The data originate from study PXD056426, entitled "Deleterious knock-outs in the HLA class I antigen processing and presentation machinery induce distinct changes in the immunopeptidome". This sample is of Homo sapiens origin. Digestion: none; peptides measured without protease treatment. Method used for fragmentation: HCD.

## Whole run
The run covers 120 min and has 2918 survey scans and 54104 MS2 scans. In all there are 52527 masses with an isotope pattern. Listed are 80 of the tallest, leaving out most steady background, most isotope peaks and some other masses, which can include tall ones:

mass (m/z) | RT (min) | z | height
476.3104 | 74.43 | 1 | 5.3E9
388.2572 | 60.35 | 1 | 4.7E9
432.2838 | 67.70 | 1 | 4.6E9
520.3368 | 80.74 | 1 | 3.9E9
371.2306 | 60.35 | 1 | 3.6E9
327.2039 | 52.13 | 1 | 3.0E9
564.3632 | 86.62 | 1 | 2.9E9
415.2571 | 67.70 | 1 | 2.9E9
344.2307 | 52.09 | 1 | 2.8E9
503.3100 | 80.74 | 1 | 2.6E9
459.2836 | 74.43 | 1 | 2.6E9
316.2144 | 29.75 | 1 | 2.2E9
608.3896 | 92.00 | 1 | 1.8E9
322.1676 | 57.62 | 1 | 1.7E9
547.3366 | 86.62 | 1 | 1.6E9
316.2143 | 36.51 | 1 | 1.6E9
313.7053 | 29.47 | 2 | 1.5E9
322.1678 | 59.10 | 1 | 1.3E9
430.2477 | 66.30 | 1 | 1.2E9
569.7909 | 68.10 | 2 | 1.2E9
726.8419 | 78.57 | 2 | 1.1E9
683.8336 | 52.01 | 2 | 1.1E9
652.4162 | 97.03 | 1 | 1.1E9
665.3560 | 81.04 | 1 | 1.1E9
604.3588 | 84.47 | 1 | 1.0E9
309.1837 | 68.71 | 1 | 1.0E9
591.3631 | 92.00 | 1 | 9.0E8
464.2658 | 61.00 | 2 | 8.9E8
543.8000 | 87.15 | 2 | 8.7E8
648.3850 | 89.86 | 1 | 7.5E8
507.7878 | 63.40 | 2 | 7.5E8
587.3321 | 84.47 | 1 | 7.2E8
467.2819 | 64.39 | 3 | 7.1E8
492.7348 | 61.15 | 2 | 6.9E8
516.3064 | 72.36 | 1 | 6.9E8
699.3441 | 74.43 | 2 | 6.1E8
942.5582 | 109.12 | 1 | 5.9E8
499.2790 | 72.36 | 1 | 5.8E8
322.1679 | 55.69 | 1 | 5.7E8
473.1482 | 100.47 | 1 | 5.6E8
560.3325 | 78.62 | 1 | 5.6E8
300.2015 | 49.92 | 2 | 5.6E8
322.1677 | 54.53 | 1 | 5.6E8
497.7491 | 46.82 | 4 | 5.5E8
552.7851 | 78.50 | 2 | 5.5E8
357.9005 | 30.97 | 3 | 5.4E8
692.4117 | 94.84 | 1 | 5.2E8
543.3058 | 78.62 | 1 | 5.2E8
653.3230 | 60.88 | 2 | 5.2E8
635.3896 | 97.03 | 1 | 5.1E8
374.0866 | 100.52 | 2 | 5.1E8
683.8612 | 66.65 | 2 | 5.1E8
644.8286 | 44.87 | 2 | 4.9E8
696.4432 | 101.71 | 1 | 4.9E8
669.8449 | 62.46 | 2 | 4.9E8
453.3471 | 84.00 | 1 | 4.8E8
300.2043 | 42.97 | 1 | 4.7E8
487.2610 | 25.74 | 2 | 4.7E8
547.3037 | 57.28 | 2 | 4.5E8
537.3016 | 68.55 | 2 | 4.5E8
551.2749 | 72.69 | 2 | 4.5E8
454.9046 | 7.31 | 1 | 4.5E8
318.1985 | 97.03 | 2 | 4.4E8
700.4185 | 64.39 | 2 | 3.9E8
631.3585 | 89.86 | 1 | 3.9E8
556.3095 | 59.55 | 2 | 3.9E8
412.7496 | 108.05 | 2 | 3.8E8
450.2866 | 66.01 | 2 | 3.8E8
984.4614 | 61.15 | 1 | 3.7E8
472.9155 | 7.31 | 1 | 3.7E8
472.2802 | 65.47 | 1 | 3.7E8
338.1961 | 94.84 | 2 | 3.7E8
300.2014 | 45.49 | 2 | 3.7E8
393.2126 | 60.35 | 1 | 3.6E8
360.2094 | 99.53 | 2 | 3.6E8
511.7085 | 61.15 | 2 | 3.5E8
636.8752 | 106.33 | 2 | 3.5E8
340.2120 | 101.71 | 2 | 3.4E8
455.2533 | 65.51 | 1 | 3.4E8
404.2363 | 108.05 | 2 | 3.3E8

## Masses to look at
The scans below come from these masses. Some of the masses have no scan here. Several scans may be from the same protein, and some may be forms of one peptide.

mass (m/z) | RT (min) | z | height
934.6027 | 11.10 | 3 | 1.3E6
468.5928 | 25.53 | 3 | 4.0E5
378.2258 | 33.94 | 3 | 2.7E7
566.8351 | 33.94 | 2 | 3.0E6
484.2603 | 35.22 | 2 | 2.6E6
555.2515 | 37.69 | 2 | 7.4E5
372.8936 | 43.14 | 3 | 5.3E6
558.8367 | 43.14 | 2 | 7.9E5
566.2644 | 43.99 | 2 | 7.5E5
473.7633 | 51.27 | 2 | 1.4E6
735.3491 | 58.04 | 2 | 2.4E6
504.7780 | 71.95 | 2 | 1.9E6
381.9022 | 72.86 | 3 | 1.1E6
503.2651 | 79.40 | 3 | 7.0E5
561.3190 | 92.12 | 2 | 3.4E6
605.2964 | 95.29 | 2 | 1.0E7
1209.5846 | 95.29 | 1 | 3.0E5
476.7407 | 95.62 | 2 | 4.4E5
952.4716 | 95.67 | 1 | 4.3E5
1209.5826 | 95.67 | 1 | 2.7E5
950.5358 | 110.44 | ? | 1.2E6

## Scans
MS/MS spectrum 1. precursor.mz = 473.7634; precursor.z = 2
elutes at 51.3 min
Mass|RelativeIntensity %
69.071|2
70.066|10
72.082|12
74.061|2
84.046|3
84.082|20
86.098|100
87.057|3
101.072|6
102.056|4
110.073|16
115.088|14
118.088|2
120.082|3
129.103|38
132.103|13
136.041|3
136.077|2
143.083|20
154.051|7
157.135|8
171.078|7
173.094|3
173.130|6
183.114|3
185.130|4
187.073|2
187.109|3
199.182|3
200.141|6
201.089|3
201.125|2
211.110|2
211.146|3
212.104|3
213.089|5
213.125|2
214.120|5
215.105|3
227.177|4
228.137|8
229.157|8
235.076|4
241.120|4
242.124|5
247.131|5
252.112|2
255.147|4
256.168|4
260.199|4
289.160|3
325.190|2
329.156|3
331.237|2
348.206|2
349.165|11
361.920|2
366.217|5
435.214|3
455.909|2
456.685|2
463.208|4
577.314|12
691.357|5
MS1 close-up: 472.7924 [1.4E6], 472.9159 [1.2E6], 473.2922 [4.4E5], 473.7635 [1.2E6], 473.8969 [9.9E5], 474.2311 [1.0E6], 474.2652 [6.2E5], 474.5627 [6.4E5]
Best hit: AAINPNHPL, almost certain, 99%
Fragment assignments: 132.10 y_1; 229.16 y_2; 366.22 y_3; 577.31 y_5; 289.16 y_5 2+; 691.36 y_6; 143.08 b_2; 256.17 b_3; 211.15 y_2-H2O; 348.21 y_3-H2O; 115.09 a_2; 157.14 int AI-CO; 185.13 int AI; 200.14 int IN-CO; 212.10 int NP; 228.14 int IN; 252.11 int NH; 325.19 int INP; 349.17 int PNH; 463.21 int NPNH; 70.07 immonium P; 86.10 immonium L/I; 87.06 immonium N; 110.07 immonium H

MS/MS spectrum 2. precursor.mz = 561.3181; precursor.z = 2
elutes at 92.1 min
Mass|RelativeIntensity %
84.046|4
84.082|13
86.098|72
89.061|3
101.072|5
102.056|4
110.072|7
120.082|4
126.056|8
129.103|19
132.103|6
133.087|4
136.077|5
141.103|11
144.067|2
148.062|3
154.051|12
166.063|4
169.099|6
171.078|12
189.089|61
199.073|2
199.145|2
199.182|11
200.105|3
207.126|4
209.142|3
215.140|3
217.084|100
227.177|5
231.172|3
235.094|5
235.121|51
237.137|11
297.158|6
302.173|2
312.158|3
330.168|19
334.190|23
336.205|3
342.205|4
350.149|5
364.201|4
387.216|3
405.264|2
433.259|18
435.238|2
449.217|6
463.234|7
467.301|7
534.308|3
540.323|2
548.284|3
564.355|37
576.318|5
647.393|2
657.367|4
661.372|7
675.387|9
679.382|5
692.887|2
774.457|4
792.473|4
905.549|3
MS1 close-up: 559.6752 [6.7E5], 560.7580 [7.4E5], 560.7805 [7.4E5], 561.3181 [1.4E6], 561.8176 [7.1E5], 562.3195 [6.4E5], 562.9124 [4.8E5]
Best hit: SEILDPHVVL, almost certain, 99%
Fragment assignments: 132.10 y_1; 231.17 y_2; 467.30 y_4; 564.36 y_5; 679.38 y_6; 792.47 y_7; 905.55 y_8; 217.08 b_2; 330.17 b_3; 661.37 y_6-H2O; 774.46 y_7-H2O; 199.07 b_2-H2O; 312.16 b_3-H2O; 189.09 a_2; 302.17 a_3; 199.15 int VV; 199.18 int IL-CO; 207.13 int PH-CO; 209.14 int HV-CO; 227.18 int IL; 235.12 int PH; 237.14 int HV; 334.19 int PHV; 336.21 int HVV; 342.21 int ILD; 350.15 int DPH; 433.26 int PHVV; 449.22 int DPHV; 463.23 int LDPH; 84.05 immonium E-H2O; 86.10 immonium L/I; 102.06 immonium E; 110.07 immonium H

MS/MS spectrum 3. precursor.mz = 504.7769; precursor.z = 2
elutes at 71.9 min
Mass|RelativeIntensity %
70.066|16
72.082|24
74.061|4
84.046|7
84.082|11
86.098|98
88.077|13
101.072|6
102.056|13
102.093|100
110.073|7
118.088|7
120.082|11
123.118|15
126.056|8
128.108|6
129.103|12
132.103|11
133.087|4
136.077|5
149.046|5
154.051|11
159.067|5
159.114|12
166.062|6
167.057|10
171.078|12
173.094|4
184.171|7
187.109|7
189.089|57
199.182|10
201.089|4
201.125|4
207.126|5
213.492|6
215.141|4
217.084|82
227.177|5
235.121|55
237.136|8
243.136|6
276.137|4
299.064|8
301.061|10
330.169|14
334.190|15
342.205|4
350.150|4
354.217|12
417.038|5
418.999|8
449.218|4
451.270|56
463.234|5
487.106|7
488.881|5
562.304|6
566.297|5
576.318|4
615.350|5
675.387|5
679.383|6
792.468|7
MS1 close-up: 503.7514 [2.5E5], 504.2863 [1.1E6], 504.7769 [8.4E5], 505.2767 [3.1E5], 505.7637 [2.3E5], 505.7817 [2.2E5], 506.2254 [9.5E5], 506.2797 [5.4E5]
Against scan 2, this peptide measures about 113.08 Da lighter. Recurring here: scan 2's b_2 and b_3. Shifted by that mass: that scan's y_2 to 118.09 (y_1 here), y_4 to 354.22 (y_3 here), y_5 to 451.27 (y_4 here), y_6 to 566.30 (y_5 here), y_7 to 679.38 (y_6 here).
Best hit: SEILDPHVV, almost certain, 99%
Fragment assignments: 118.09 y_1; 354.22 y_3; 451.27 y_4; 566.30 y_5; 679.38 y_6; 792.47 y_7; 217.08 b_2; 330.17 b_3; 189.09 a_2; 199.18 int IL-CO; 207.13 int PH-CO; 215.14 int EI-CO; 227.18 int IL; 235.12 int PH; 237.14 int HV; 243.14 int EI; 334.19 int PHV; 342.21 int ILD; 350.15 int DPH; 449.22 int DPHV; 463.23 int LDPH; 70.07 immonium P; 72.08 immonium V; 84.05 immonium E-H2O; 86.10 immonium L/I; 102.06 immonium E; 110.07 immonium H

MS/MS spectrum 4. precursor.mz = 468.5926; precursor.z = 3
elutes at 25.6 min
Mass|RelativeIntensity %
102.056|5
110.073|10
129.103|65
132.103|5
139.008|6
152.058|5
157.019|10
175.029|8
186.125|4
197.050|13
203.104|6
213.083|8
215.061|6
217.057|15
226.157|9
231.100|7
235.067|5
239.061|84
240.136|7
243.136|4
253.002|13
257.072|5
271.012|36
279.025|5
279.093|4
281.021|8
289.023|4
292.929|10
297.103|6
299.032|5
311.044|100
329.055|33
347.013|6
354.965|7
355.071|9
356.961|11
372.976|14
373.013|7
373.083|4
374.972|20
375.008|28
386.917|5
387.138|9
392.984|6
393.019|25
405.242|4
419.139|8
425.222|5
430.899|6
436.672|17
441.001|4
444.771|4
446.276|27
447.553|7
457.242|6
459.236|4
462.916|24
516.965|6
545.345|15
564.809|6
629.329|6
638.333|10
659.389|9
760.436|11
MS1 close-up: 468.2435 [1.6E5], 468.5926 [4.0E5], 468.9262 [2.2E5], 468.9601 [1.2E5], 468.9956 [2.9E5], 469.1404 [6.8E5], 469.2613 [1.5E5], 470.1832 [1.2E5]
Best hit: KEEEKTNVGRTL, almost certain, 99%
Fragment assignments: 132.10 y_1; 446.28 y_4; 545.35 y_5; 659.39 y_6; 760.44 y_7; 444.77 y_8 2+; 638.33 y_11 2+; 186.13 y_3-H2O 2+; 564.81 y_10-H2O 2+; 629.33 y_11-H2O 2+; 240.14 b_2-H2O; 462.92 prec-NH3 3+; 102.06 immonium E

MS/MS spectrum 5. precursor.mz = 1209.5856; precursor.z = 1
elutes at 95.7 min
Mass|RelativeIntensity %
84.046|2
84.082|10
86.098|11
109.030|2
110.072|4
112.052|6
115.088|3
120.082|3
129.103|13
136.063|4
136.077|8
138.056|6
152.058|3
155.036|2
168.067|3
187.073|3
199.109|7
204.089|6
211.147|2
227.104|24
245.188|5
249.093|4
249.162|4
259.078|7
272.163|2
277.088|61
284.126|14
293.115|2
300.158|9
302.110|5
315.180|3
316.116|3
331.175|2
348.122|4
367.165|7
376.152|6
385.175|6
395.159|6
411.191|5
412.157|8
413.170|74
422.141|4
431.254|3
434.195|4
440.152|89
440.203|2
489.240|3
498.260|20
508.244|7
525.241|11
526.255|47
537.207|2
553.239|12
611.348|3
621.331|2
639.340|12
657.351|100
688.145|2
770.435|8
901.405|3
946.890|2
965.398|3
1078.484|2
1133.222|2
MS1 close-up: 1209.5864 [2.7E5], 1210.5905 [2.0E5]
Best hit: M[Oxidation]EYIPEGEIL, almost certain, 99%
Fragment assignments: 245.19 y_2; 431.25 y_4; 657.35 y_6; 770.44 y_7; 277.09 b_2; 440.15 b_3; 553.24 b_4; 965.40 b_8; 1078.48 b_9; 639.34 y_6-H2O; 376.15 b_3-CH4SO; 489.24 b_4-CH4SO; 901.41 b_8-CH4SO; 249.09 a_2; 412.16 a_3; 525.24 a_4; 187.07 int EG; 199.11 int PE-CO; 211.15 int IP; 227.10 int PE; 284.13 int PEG; 293.12 int EY; 300.16 int GEI; 316.12 int EGE; 413.17 int PEGE; 526.26 int PEGEI; 84.05 immonium E-H2O; 86.10 immonium L/I; 136.08 immonium Y

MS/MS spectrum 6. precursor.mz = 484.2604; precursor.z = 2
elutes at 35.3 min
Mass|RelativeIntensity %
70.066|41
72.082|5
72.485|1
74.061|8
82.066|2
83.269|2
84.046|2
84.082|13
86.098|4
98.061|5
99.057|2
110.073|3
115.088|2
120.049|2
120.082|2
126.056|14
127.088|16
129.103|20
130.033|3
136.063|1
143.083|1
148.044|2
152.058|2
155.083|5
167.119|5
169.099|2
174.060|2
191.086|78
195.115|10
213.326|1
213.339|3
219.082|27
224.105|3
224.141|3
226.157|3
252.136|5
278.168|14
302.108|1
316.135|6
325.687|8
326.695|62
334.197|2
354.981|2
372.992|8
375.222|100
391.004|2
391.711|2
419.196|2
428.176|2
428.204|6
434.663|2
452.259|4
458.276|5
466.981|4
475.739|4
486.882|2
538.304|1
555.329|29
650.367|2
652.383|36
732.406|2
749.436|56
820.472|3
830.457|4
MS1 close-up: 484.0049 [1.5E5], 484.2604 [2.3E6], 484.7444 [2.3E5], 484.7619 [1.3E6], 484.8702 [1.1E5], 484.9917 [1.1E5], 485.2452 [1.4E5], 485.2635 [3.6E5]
Best hit: M[Oxidation]APPPPRSV, almost certain, 99%
Fragment assignments: 458.28 y_4; 555.33 y_5; 278.17 y_5 2+; 652.38 y_6; 326.70 y_6 2+; 749.44 y_7; 375.22 y_7 2+; 820.47 y_8; 219.08 b_2; 316.14 b_3; 538.30 y_5-NH3; 732.41 y_7-NH3; 155.08 b_2-CH4SO; 252.14 b_3-CH4SO; 120.05 a_1; 191.09 a_2; 452.26 prec-CH4SO 2+; 167.12 int PP-CO; 169.10 int AP; 195.12 int PP; 70.07 immonium P; 72.08 immonium V

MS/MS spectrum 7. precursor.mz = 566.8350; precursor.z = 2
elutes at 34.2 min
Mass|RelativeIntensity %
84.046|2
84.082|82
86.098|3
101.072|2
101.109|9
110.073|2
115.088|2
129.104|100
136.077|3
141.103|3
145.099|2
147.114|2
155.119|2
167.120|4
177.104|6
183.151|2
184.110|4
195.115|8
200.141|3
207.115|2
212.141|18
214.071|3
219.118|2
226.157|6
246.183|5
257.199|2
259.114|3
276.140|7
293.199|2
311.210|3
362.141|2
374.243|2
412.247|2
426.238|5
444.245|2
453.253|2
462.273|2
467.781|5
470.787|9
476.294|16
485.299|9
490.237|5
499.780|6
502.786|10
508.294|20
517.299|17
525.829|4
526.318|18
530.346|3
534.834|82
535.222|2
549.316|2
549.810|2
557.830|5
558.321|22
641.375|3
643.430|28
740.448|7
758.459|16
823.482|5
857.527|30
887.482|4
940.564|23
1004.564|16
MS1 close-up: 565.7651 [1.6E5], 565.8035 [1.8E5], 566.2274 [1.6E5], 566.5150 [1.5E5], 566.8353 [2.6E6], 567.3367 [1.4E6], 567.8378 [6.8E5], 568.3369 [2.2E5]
Best hit: KM[Oxidation]VDLRGAKV, almost certain, 99%
Fragment assignments: 246.18 y_2; 374.24 y_4; 530.35 y_5; 643.43 y_6; 758.46 y_7; 857.53 y_8; 1004.56 y_9; 502.79 y_9 2+; 276.14 b_2; 490.24 b_4; 887.48 b_8; 444.25 b_8 2+; 508.29 b_9 2+; 740.45 y_7-H2O; 940.56 y_9-CH4SO; 470.79 y_9-CH4SO 2+; 212.14 b_2-CH4SO; 259.11 b_2-NH3; 311.21 b_3-CH4SO; 426.24 b_4-CH4SO; 823.48 b_8-CH4SO; 499.78 b_9-NH3 2+; 101.11 a_1; 534.83 prec-CH4SO 2+; 557.83 prec-H2O 2+; 558.32 prec-NH3 2+; 362.14 int M[Oxidation]VD; 84.08 immonium K-NH3; 86.10 immonium L/I

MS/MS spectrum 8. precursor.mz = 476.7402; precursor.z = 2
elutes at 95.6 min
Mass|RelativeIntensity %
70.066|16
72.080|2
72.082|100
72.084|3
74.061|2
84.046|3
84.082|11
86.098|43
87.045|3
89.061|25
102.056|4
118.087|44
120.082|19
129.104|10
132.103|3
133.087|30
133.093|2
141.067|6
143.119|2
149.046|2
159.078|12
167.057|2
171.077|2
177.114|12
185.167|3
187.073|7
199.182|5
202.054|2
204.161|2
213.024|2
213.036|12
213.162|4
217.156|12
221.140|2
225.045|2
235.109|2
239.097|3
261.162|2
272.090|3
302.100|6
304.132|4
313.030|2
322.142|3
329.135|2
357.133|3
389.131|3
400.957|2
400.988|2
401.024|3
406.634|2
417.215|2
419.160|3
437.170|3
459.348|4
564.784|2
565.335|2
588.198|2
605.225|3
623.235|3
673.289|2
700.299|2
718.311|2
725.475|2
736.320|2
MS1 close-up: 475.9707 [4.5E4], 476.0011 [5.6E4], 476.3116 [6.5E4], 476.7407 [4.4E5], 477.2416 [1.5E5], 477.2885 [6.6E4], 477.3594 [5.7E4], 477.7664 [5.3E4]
Best hit: GEDSSFLVV, almost certain, 99%
Fragment assignments: 118.09 y_1; 217.16 y_2; 187.07 b_2; 302.10 b_3; 389.13 b_4; 623.24 b_6; 736.32 b_7; 605.23 b_6-H2O; 718.31 b_7-H2O; 159.08 a_2; 304.13 int SSF-H2O; 322.14 int SSF; 437.17 int DSSF; 72.08 immonium V; 84.05 immonium E-H2O; 86.10 immonium L/I; 102.06 immonium E; 120.08 immonium F

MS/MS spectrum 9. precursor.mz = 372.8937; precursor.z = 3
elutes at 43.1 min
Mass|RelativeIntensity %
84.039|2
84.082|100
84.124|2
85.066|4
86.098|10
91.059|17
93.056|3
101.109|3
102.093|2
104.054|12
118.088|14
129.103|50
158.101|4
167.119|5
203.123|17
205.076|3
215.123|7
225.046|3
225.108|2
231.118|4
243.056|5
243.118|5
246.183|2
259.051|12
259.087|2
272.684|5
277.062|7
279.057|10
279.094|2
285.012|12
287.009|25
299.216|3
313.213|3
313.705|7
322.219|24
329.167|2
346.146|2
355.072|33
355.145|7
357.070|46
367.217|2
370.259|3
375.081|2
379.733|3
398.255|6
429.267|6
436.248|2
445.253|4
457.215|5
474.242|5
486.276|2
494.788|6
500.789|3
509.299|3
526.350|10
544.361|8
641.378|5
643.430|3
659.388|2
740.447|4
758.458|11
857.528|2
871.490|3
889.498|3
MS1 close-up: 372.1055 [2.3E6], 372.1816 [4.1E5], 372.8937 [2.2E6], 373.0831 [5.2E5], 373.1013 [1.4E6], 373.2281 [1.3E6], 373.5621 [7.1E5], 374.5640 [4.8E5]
Against scan 7, this peptide measures about 16.00 Da lighter. The peaks in common include scan 7's y_2, y_6, y_7 and y_8. Shifted by that mass, divided by the ion's charge: scan 7's b_4 to 474.24, b_8 to 871.49, b_8 2+ to 436.25, y_9 2+ to 494.79.
Best hit: KMVDLRGAKV, almost certain, 99%
Fragment assignments: 118.09 y_1; 246.18 y_2; 643.43 y_6; 322.22 y_6 2+; 758.46 y_7; 379.73 y_7 2+; 857.53 y_8; 429.27 y_8 2+; 494.79 y_9 2+; 474.24 b_4; 871.49 b_8; 436.25 b_8 2+; 313.71 y_6-NH3 2+; 740.45 y_7-H2O; 486.28 y_9-NH3 2+; 243.12 b_2-NH3; 457.22 b_4-NH3; 101.11 a_1; 367.22 prec-NH3 3+; 346.15 int MVD; 398.26 int LRGA; 84.08 immonium K-NH3; 86.10 immonium L/I; 104.05 immonium M

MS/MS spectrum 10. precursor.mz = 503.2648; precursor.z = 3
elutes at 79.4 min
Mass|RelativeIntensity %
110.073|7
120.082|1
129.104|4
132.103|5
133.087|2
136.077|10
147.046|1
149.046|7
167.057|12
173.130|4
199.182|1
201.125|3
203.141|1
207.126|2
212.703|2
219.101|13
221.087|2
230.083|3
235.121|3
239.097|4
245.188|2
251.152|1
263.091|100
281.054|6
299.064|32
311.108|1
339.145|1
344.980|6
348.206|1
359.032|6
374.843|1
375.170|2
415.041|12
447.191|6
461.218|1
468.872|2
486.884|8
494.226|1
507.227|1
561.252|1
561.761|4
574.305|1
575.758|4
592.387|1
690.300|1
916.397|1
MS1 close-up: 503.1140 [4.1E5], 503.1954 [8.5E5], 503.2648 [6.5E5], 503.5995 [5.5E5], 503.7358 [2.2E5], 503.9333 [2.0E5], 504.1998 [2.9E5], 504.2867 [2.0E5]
Best hit: YM[Oxidation]IHEPEPHILL, highly likely, 90%
Fragment assignments: 132.10 y_1; 245.19 y_2; 592.39 y_5; 311.11 b_2; 561.25 b_4; 690.30 b_5; 916.40 b_7; 507.23 b_8 2+; 575.76 b_9 2+; 110.07 immonium H; 136.08 immonium Y

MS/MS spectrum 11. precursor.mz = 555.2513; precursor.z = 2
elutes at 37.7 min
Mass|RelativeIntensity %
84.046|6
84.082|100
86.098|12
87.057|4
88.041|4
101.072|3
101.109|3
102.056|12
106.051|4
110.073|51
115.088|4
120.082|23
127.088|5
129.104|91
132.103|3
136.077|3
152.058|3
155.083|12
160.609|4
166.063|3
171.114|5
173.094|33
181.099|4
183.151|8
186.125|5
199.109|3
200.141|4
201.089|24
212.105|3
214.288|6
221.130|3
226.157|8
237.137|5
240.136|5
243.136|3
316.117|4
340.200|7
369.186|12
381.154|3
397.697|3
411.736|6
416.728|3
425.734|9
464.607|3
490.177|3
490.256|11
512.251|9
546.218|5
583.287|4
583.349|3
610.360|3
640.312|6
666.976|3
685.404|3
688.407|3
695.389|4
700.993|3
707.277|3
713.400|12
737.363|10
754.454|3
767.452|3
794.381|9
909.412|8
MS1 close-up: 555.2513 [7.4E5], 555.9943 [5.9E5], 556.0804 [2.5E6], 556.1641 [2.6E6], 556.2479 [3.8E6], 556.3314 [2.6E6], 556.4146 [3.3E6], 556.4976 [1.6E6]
Best hit: AEDGPGAGDHAL, almost certain, 99%
Fragment assignments: 132.10 y_1; 340.20 y_3; 512.25 y_5; 583.29 y_6; 640.31 y_7; 737.36 y_8; 369.19 y_8 2+; 794.38 y_9; 397.70 y_9 2+; 909.41 y_10; 201.09 b_2; 316.12 b_3; 173.09 a_2; 212.11 int GPG; 381.15 int AGDH; 84.05 immonium E-H2O; 86.10 immonium L/I; 88.04 immonium D; 102.06 immonium E; 110.07 immonium H

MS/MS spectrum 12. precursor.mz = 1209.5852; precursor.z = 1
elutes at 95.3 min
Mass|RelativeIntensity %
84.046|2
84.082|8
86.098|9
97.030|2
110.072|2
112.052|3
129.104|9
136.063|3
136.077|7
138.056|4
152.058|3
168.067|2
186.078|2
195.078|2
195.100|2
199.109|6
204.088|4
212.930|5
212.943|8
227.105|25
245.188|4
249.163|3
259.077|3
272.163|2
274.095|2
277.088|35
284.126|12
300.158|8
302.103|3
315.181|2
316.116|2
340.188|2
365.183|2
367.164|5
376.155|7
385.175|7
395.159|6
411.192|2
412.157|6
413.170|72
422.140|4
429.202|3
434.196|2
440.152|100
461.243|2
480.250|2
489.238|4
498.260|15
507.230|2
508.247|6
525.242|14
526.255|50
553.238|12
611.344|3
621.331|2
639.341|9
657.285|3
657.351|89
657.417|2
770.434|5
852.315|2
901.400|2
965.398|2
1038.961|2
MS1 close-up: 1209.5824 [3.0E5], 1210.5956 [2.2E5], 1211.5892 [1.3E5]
The same precursor as scan 5 and at about the same time. The peaks in common include that scan's b_2, b_3, b_4, b_8, y_2, y_6 and y_7.
Best hit: M[Oxidation]EYIPEGEIL, highly likely, 90%
Fragment assignments: 245.19 y_2; 657.35 y_6; 770.43 y_7; 277.09 b_2; 440.15 b_3; 553.24 b_4; 965.40 b_8; 639.34 y_6-H2O; 376.16 b_3-CH4SO; 489.24 b_4-CH4SO; 901.40 b_8-CH4SO; 412.16 a_3; 525.24 a_4; 199.11 int PE-CO; 227.11 int PE; 284.13 int PEG; 300.16 int GEI; 316.12 int EGE; 340.19 int IPE; 413.17 int PEGE; 429.20 int EGEI; 526.26 int PEGEI; 84.05 immonium E-H2O; 86.10 immonium L/I; 136.08 immonium Y

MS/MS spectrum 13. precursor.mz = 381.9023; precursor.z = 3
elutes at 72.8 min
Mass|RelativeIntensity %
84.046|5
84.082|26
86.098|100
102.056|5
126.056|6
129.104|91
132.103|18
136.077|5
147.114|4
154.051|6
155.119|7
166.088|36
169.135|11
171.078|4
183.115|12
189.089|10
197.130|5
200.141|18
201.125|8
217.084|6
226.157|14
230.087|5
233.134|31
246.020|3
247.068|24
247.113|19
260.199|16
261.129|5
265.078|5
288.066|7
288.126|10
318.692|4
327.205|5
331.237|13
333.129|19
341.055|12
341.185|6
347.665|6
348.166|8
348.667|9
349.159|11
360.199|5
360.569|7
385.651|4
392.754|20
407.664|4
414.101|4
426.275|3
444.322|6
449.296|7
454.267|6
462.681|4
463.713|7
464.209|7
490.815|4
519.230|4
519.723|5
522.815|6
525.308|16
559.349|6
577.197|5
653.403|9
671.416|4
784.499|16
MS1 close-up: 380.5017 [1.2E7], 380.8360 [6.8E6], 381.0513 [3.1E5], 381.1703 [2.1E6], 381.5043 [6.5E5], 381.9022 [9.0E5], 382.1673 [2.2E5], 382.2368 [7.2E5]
Best hit: VM[Oxidation]LPKDIAKL, almost certain, 99%
Fragment assignments: 132.10 y_1; 260.20 y_2; 331.24 y_3; 444.32 y_4; 559.35 y_5; 784.50 y_7; 392.75 y_7 2+; 449.30 y_8 2+; 522.82 y_9 2+; 247.11 b_2; 360.20 b_3; 490.82 y_9-CH4SO 2+; 183.12 b_2-CH4SO; 360.57 prec-CH4SO 3+; 341.19 int PKD; 454.27 int LPKD; 525.31 int PKDIA; 653.40 int PKDIAK; 84.08 immonium K-NH3; 86.10 immonium L/I

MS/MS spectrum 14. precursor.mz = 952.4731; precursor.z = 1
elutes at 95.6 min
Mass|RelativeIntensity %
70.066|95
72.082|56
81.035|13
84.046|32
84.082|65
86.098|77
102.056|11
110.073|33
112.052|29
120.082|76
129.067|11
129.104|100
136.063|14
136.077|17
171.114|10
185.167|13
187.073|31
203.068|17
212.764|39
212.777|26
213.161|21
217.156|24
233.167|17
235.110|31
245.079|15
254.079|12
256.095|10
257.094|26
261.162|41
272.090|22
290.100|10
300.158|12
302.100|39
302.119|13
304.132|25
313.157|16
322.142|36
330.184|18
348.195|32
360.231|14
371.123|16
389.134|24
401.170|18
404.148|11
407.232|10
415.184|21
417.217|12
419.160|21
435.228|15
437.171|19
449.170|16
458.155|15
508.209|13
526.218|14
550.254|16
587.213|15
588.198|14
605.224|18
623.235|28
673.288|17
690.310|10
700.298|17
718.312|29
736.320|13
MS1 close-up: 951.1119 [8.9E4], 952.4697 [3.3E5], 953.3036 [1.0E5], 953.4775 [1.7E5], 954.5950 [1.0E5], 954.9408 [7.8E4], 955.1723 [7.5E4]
The same neutral mass as scan 8, in a different charge state and at about the same time. Shared peaks include that scan's b_2, b_3, b_4, b_6, b_7 and y_2.
Best hit: GEDSSFLVV, almost certain, 99%
Fragment assignments: 217.16 y_2; 187.07 b_2; 302.10 b_3; 389.13 b_4; 623.24 b_6; 736.32 b_7; 371.12 b_4-H2O; 458.16 b_5-H2O; 605.22 b_6-H2O; 718.31 b_7-H2O; 272.09 int DSS-H2O; 290.10 int DSS; 304.13 int SSF-H2O; 322.14 int SSF; 330.18 int SFL-H2O; 348.20 int SFL; 360.23 int FLV; 435.23 int SSFL; 437.17 int DSSF; 72.08 immonium V; 84.05 immonium E-H2O; 86.10 immonium L/I; 102.06 immonium E; 120.08 immonium F

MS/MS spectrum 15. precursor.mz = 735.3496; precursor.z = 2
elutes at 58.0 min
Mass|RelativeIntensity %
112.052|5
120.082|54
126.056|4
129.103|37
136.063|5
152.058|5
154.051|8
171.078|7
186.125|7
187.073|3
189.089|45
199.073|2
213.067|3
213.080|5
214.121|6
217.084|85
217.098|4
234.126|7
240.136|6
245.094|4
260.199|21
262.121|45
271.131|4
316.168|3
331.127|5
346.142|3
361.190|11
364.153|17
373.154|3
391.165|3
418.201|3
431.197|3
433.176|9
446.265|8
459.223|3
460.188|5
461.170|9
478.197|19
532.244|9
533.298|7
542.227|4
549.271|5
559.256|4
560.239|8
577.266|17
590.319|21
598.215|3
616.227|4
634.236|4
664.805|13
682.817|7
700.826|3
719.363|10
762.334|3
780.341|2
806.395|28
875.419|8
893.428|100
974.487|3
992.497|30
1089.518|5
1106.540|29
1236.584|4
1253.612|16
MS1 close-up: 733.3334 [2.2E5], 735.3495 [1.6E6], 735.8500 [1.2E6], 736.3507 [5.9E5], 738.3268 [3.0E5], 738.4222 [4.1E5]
Best hit: SEFNVSSEGSGEKL, almost certain, 99%
Fragment assignments: 260.20 y_2; 446.27 y_4; 533.30 y_5; 590.32 y_6; 719.36 y_7; 806.40 y_8; 893.43 y_9; 992.50 y_10; 1106.54 y_11; 1253.61 y_12; 217.08 b_2; 364.15 b_3; 478.20 b_4; 577.27 b_5; 875.42 y_9-H2O; 974.49 y_10-H2O; 1089.52 y_11-NH3; 1236.58 y_12-NH3; 199.07 b_2-H2O; 346.14 b_3-H2O; 460.19 b_4-H2O; 461.17 b_4-NH3; 559.26 b_5-H2O; 560.24 b_5-NH3; 189.09 a_2; 549.27 a_5; 186.13 int NV-CO; 187.07 int EG; 214.12 int NV; 234.13 int FN-CO; 262.12 int FN; 331.13 int EGSG; 361.19 int FNV; 373.15 int EFN-H2O; 391.17 int EFN; 120.08 immonium F

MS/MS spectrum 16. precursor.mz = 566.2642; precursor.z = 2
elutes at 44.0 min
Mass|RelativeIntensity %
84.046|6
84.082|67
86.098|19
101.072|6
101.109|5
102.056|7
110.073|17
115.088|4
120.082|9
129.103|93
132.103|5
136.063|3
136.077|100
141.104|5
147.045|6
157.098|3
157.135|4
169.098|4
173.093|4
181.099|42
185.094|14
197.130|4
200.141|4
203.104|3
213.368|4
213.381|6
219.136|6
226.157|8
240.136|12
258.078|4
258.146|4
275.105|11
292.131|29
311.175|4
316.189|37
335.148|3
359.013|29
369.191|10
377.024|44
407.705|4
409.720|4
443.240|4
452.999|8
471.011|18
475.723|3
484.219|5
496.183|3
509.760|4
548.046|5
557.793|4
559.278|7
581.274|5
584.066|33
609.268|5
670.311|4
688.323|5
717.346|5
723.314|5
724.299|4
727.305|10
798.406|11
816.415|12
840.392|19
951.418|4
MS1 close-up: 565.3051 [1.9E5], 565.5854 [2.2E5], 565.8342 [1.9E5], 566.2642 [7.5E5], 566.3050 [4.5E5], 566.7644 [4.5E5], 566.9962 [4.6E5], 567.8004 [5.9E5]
Best hit: YQLDQDHNV, almost certain, 99%
Fragment assignments: 369.19 y_3; 484.22 y_4; 727.31 y_6; 840.39 y_7; 292.13 b_2; 951.42 y_8-NH3; 475.72 y_8-H2O 2+; 275.11 b_2-NH3; 496.18 int DQDH; 84.05 immonium Q-NH3; 86.10 immonium L/I; 101.07 immonium Q; 110.07 immonium H; 136.08 immonium Y

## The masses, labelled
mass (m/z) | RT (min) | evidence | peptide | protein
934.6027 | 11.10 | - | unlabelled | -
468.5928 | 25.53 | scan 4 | KEEEKTNVGRTL | RSF1
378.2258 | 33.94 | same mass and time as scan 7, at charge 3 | KM[Oxidation]VDLRGAKV | DACH1
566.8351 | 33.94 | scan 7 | KM[Oxidation]VDLRGAKV | DACH1
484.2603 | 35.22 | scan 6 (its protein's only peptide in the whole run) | M[Oxidation]APPPPRSV | CBLL1 (rests on one peptide)
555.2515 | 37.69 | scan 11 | AEDGPGAGDHAL | KIFBP
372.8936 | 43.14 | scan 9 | KMVDLRGAKV | DACH1
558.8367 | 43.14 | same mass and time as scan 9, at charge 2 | KMVDLRGAKV | DACH1
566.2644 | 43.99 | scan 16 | YQLDQDHNV | RSF1
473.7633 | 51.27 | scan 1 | AAINPNHPL | RPTOR
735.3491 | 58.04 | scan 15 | SEFNVSSEGSGEKL | UTP14A
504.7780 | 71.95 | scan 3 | SEILDPHVV | NUP88
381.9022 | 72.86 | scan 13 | VM[Oxidation]LPKDIAKL | CKS1B
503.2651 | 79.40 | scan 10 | YM[Oxidation]IHEPEPHILL | CKS1B (or a close relative)
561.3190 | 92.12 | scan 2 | SEILDPHVVL | NUP88
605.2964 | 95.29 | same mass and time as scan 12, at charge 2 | M[Oxidation]EYIPEGEIL | STRAP
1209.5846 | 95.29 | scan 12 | M[Oxidation]EYIPEGEIL | STRAP
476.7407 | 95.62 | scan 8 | GEDSSFLVV | NUP88
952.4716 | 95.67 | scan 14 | GEDSSFLVV | NUP88
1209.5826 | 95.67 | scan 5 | M[Oxidation]EYIPEGEIL | STRAP
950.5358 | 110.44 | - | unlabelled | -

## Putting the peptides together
- Scans 2, 3, 8 and 14: 3 peptides of Nuclear pore complex protein Nup88 (NUP88, Q99567). These scans cover residues 73-81 and 181-190 of its 741 residues.
- Scans 4 and 16: 2 peptides of Remodeling and spacing factor 1 (RSF1, Q96T23). These scans cover residues 165-173 and 764-775 of its 1441 residues.
- Scans 10 and 13: 2 peptides of Cyclin-dependent kinases regulatory subunit 1 (CKS1B, P61024). These scans cover residues 22-31 and 57-68 of its 79 residues. 1 of the peptides could also come from a close relative.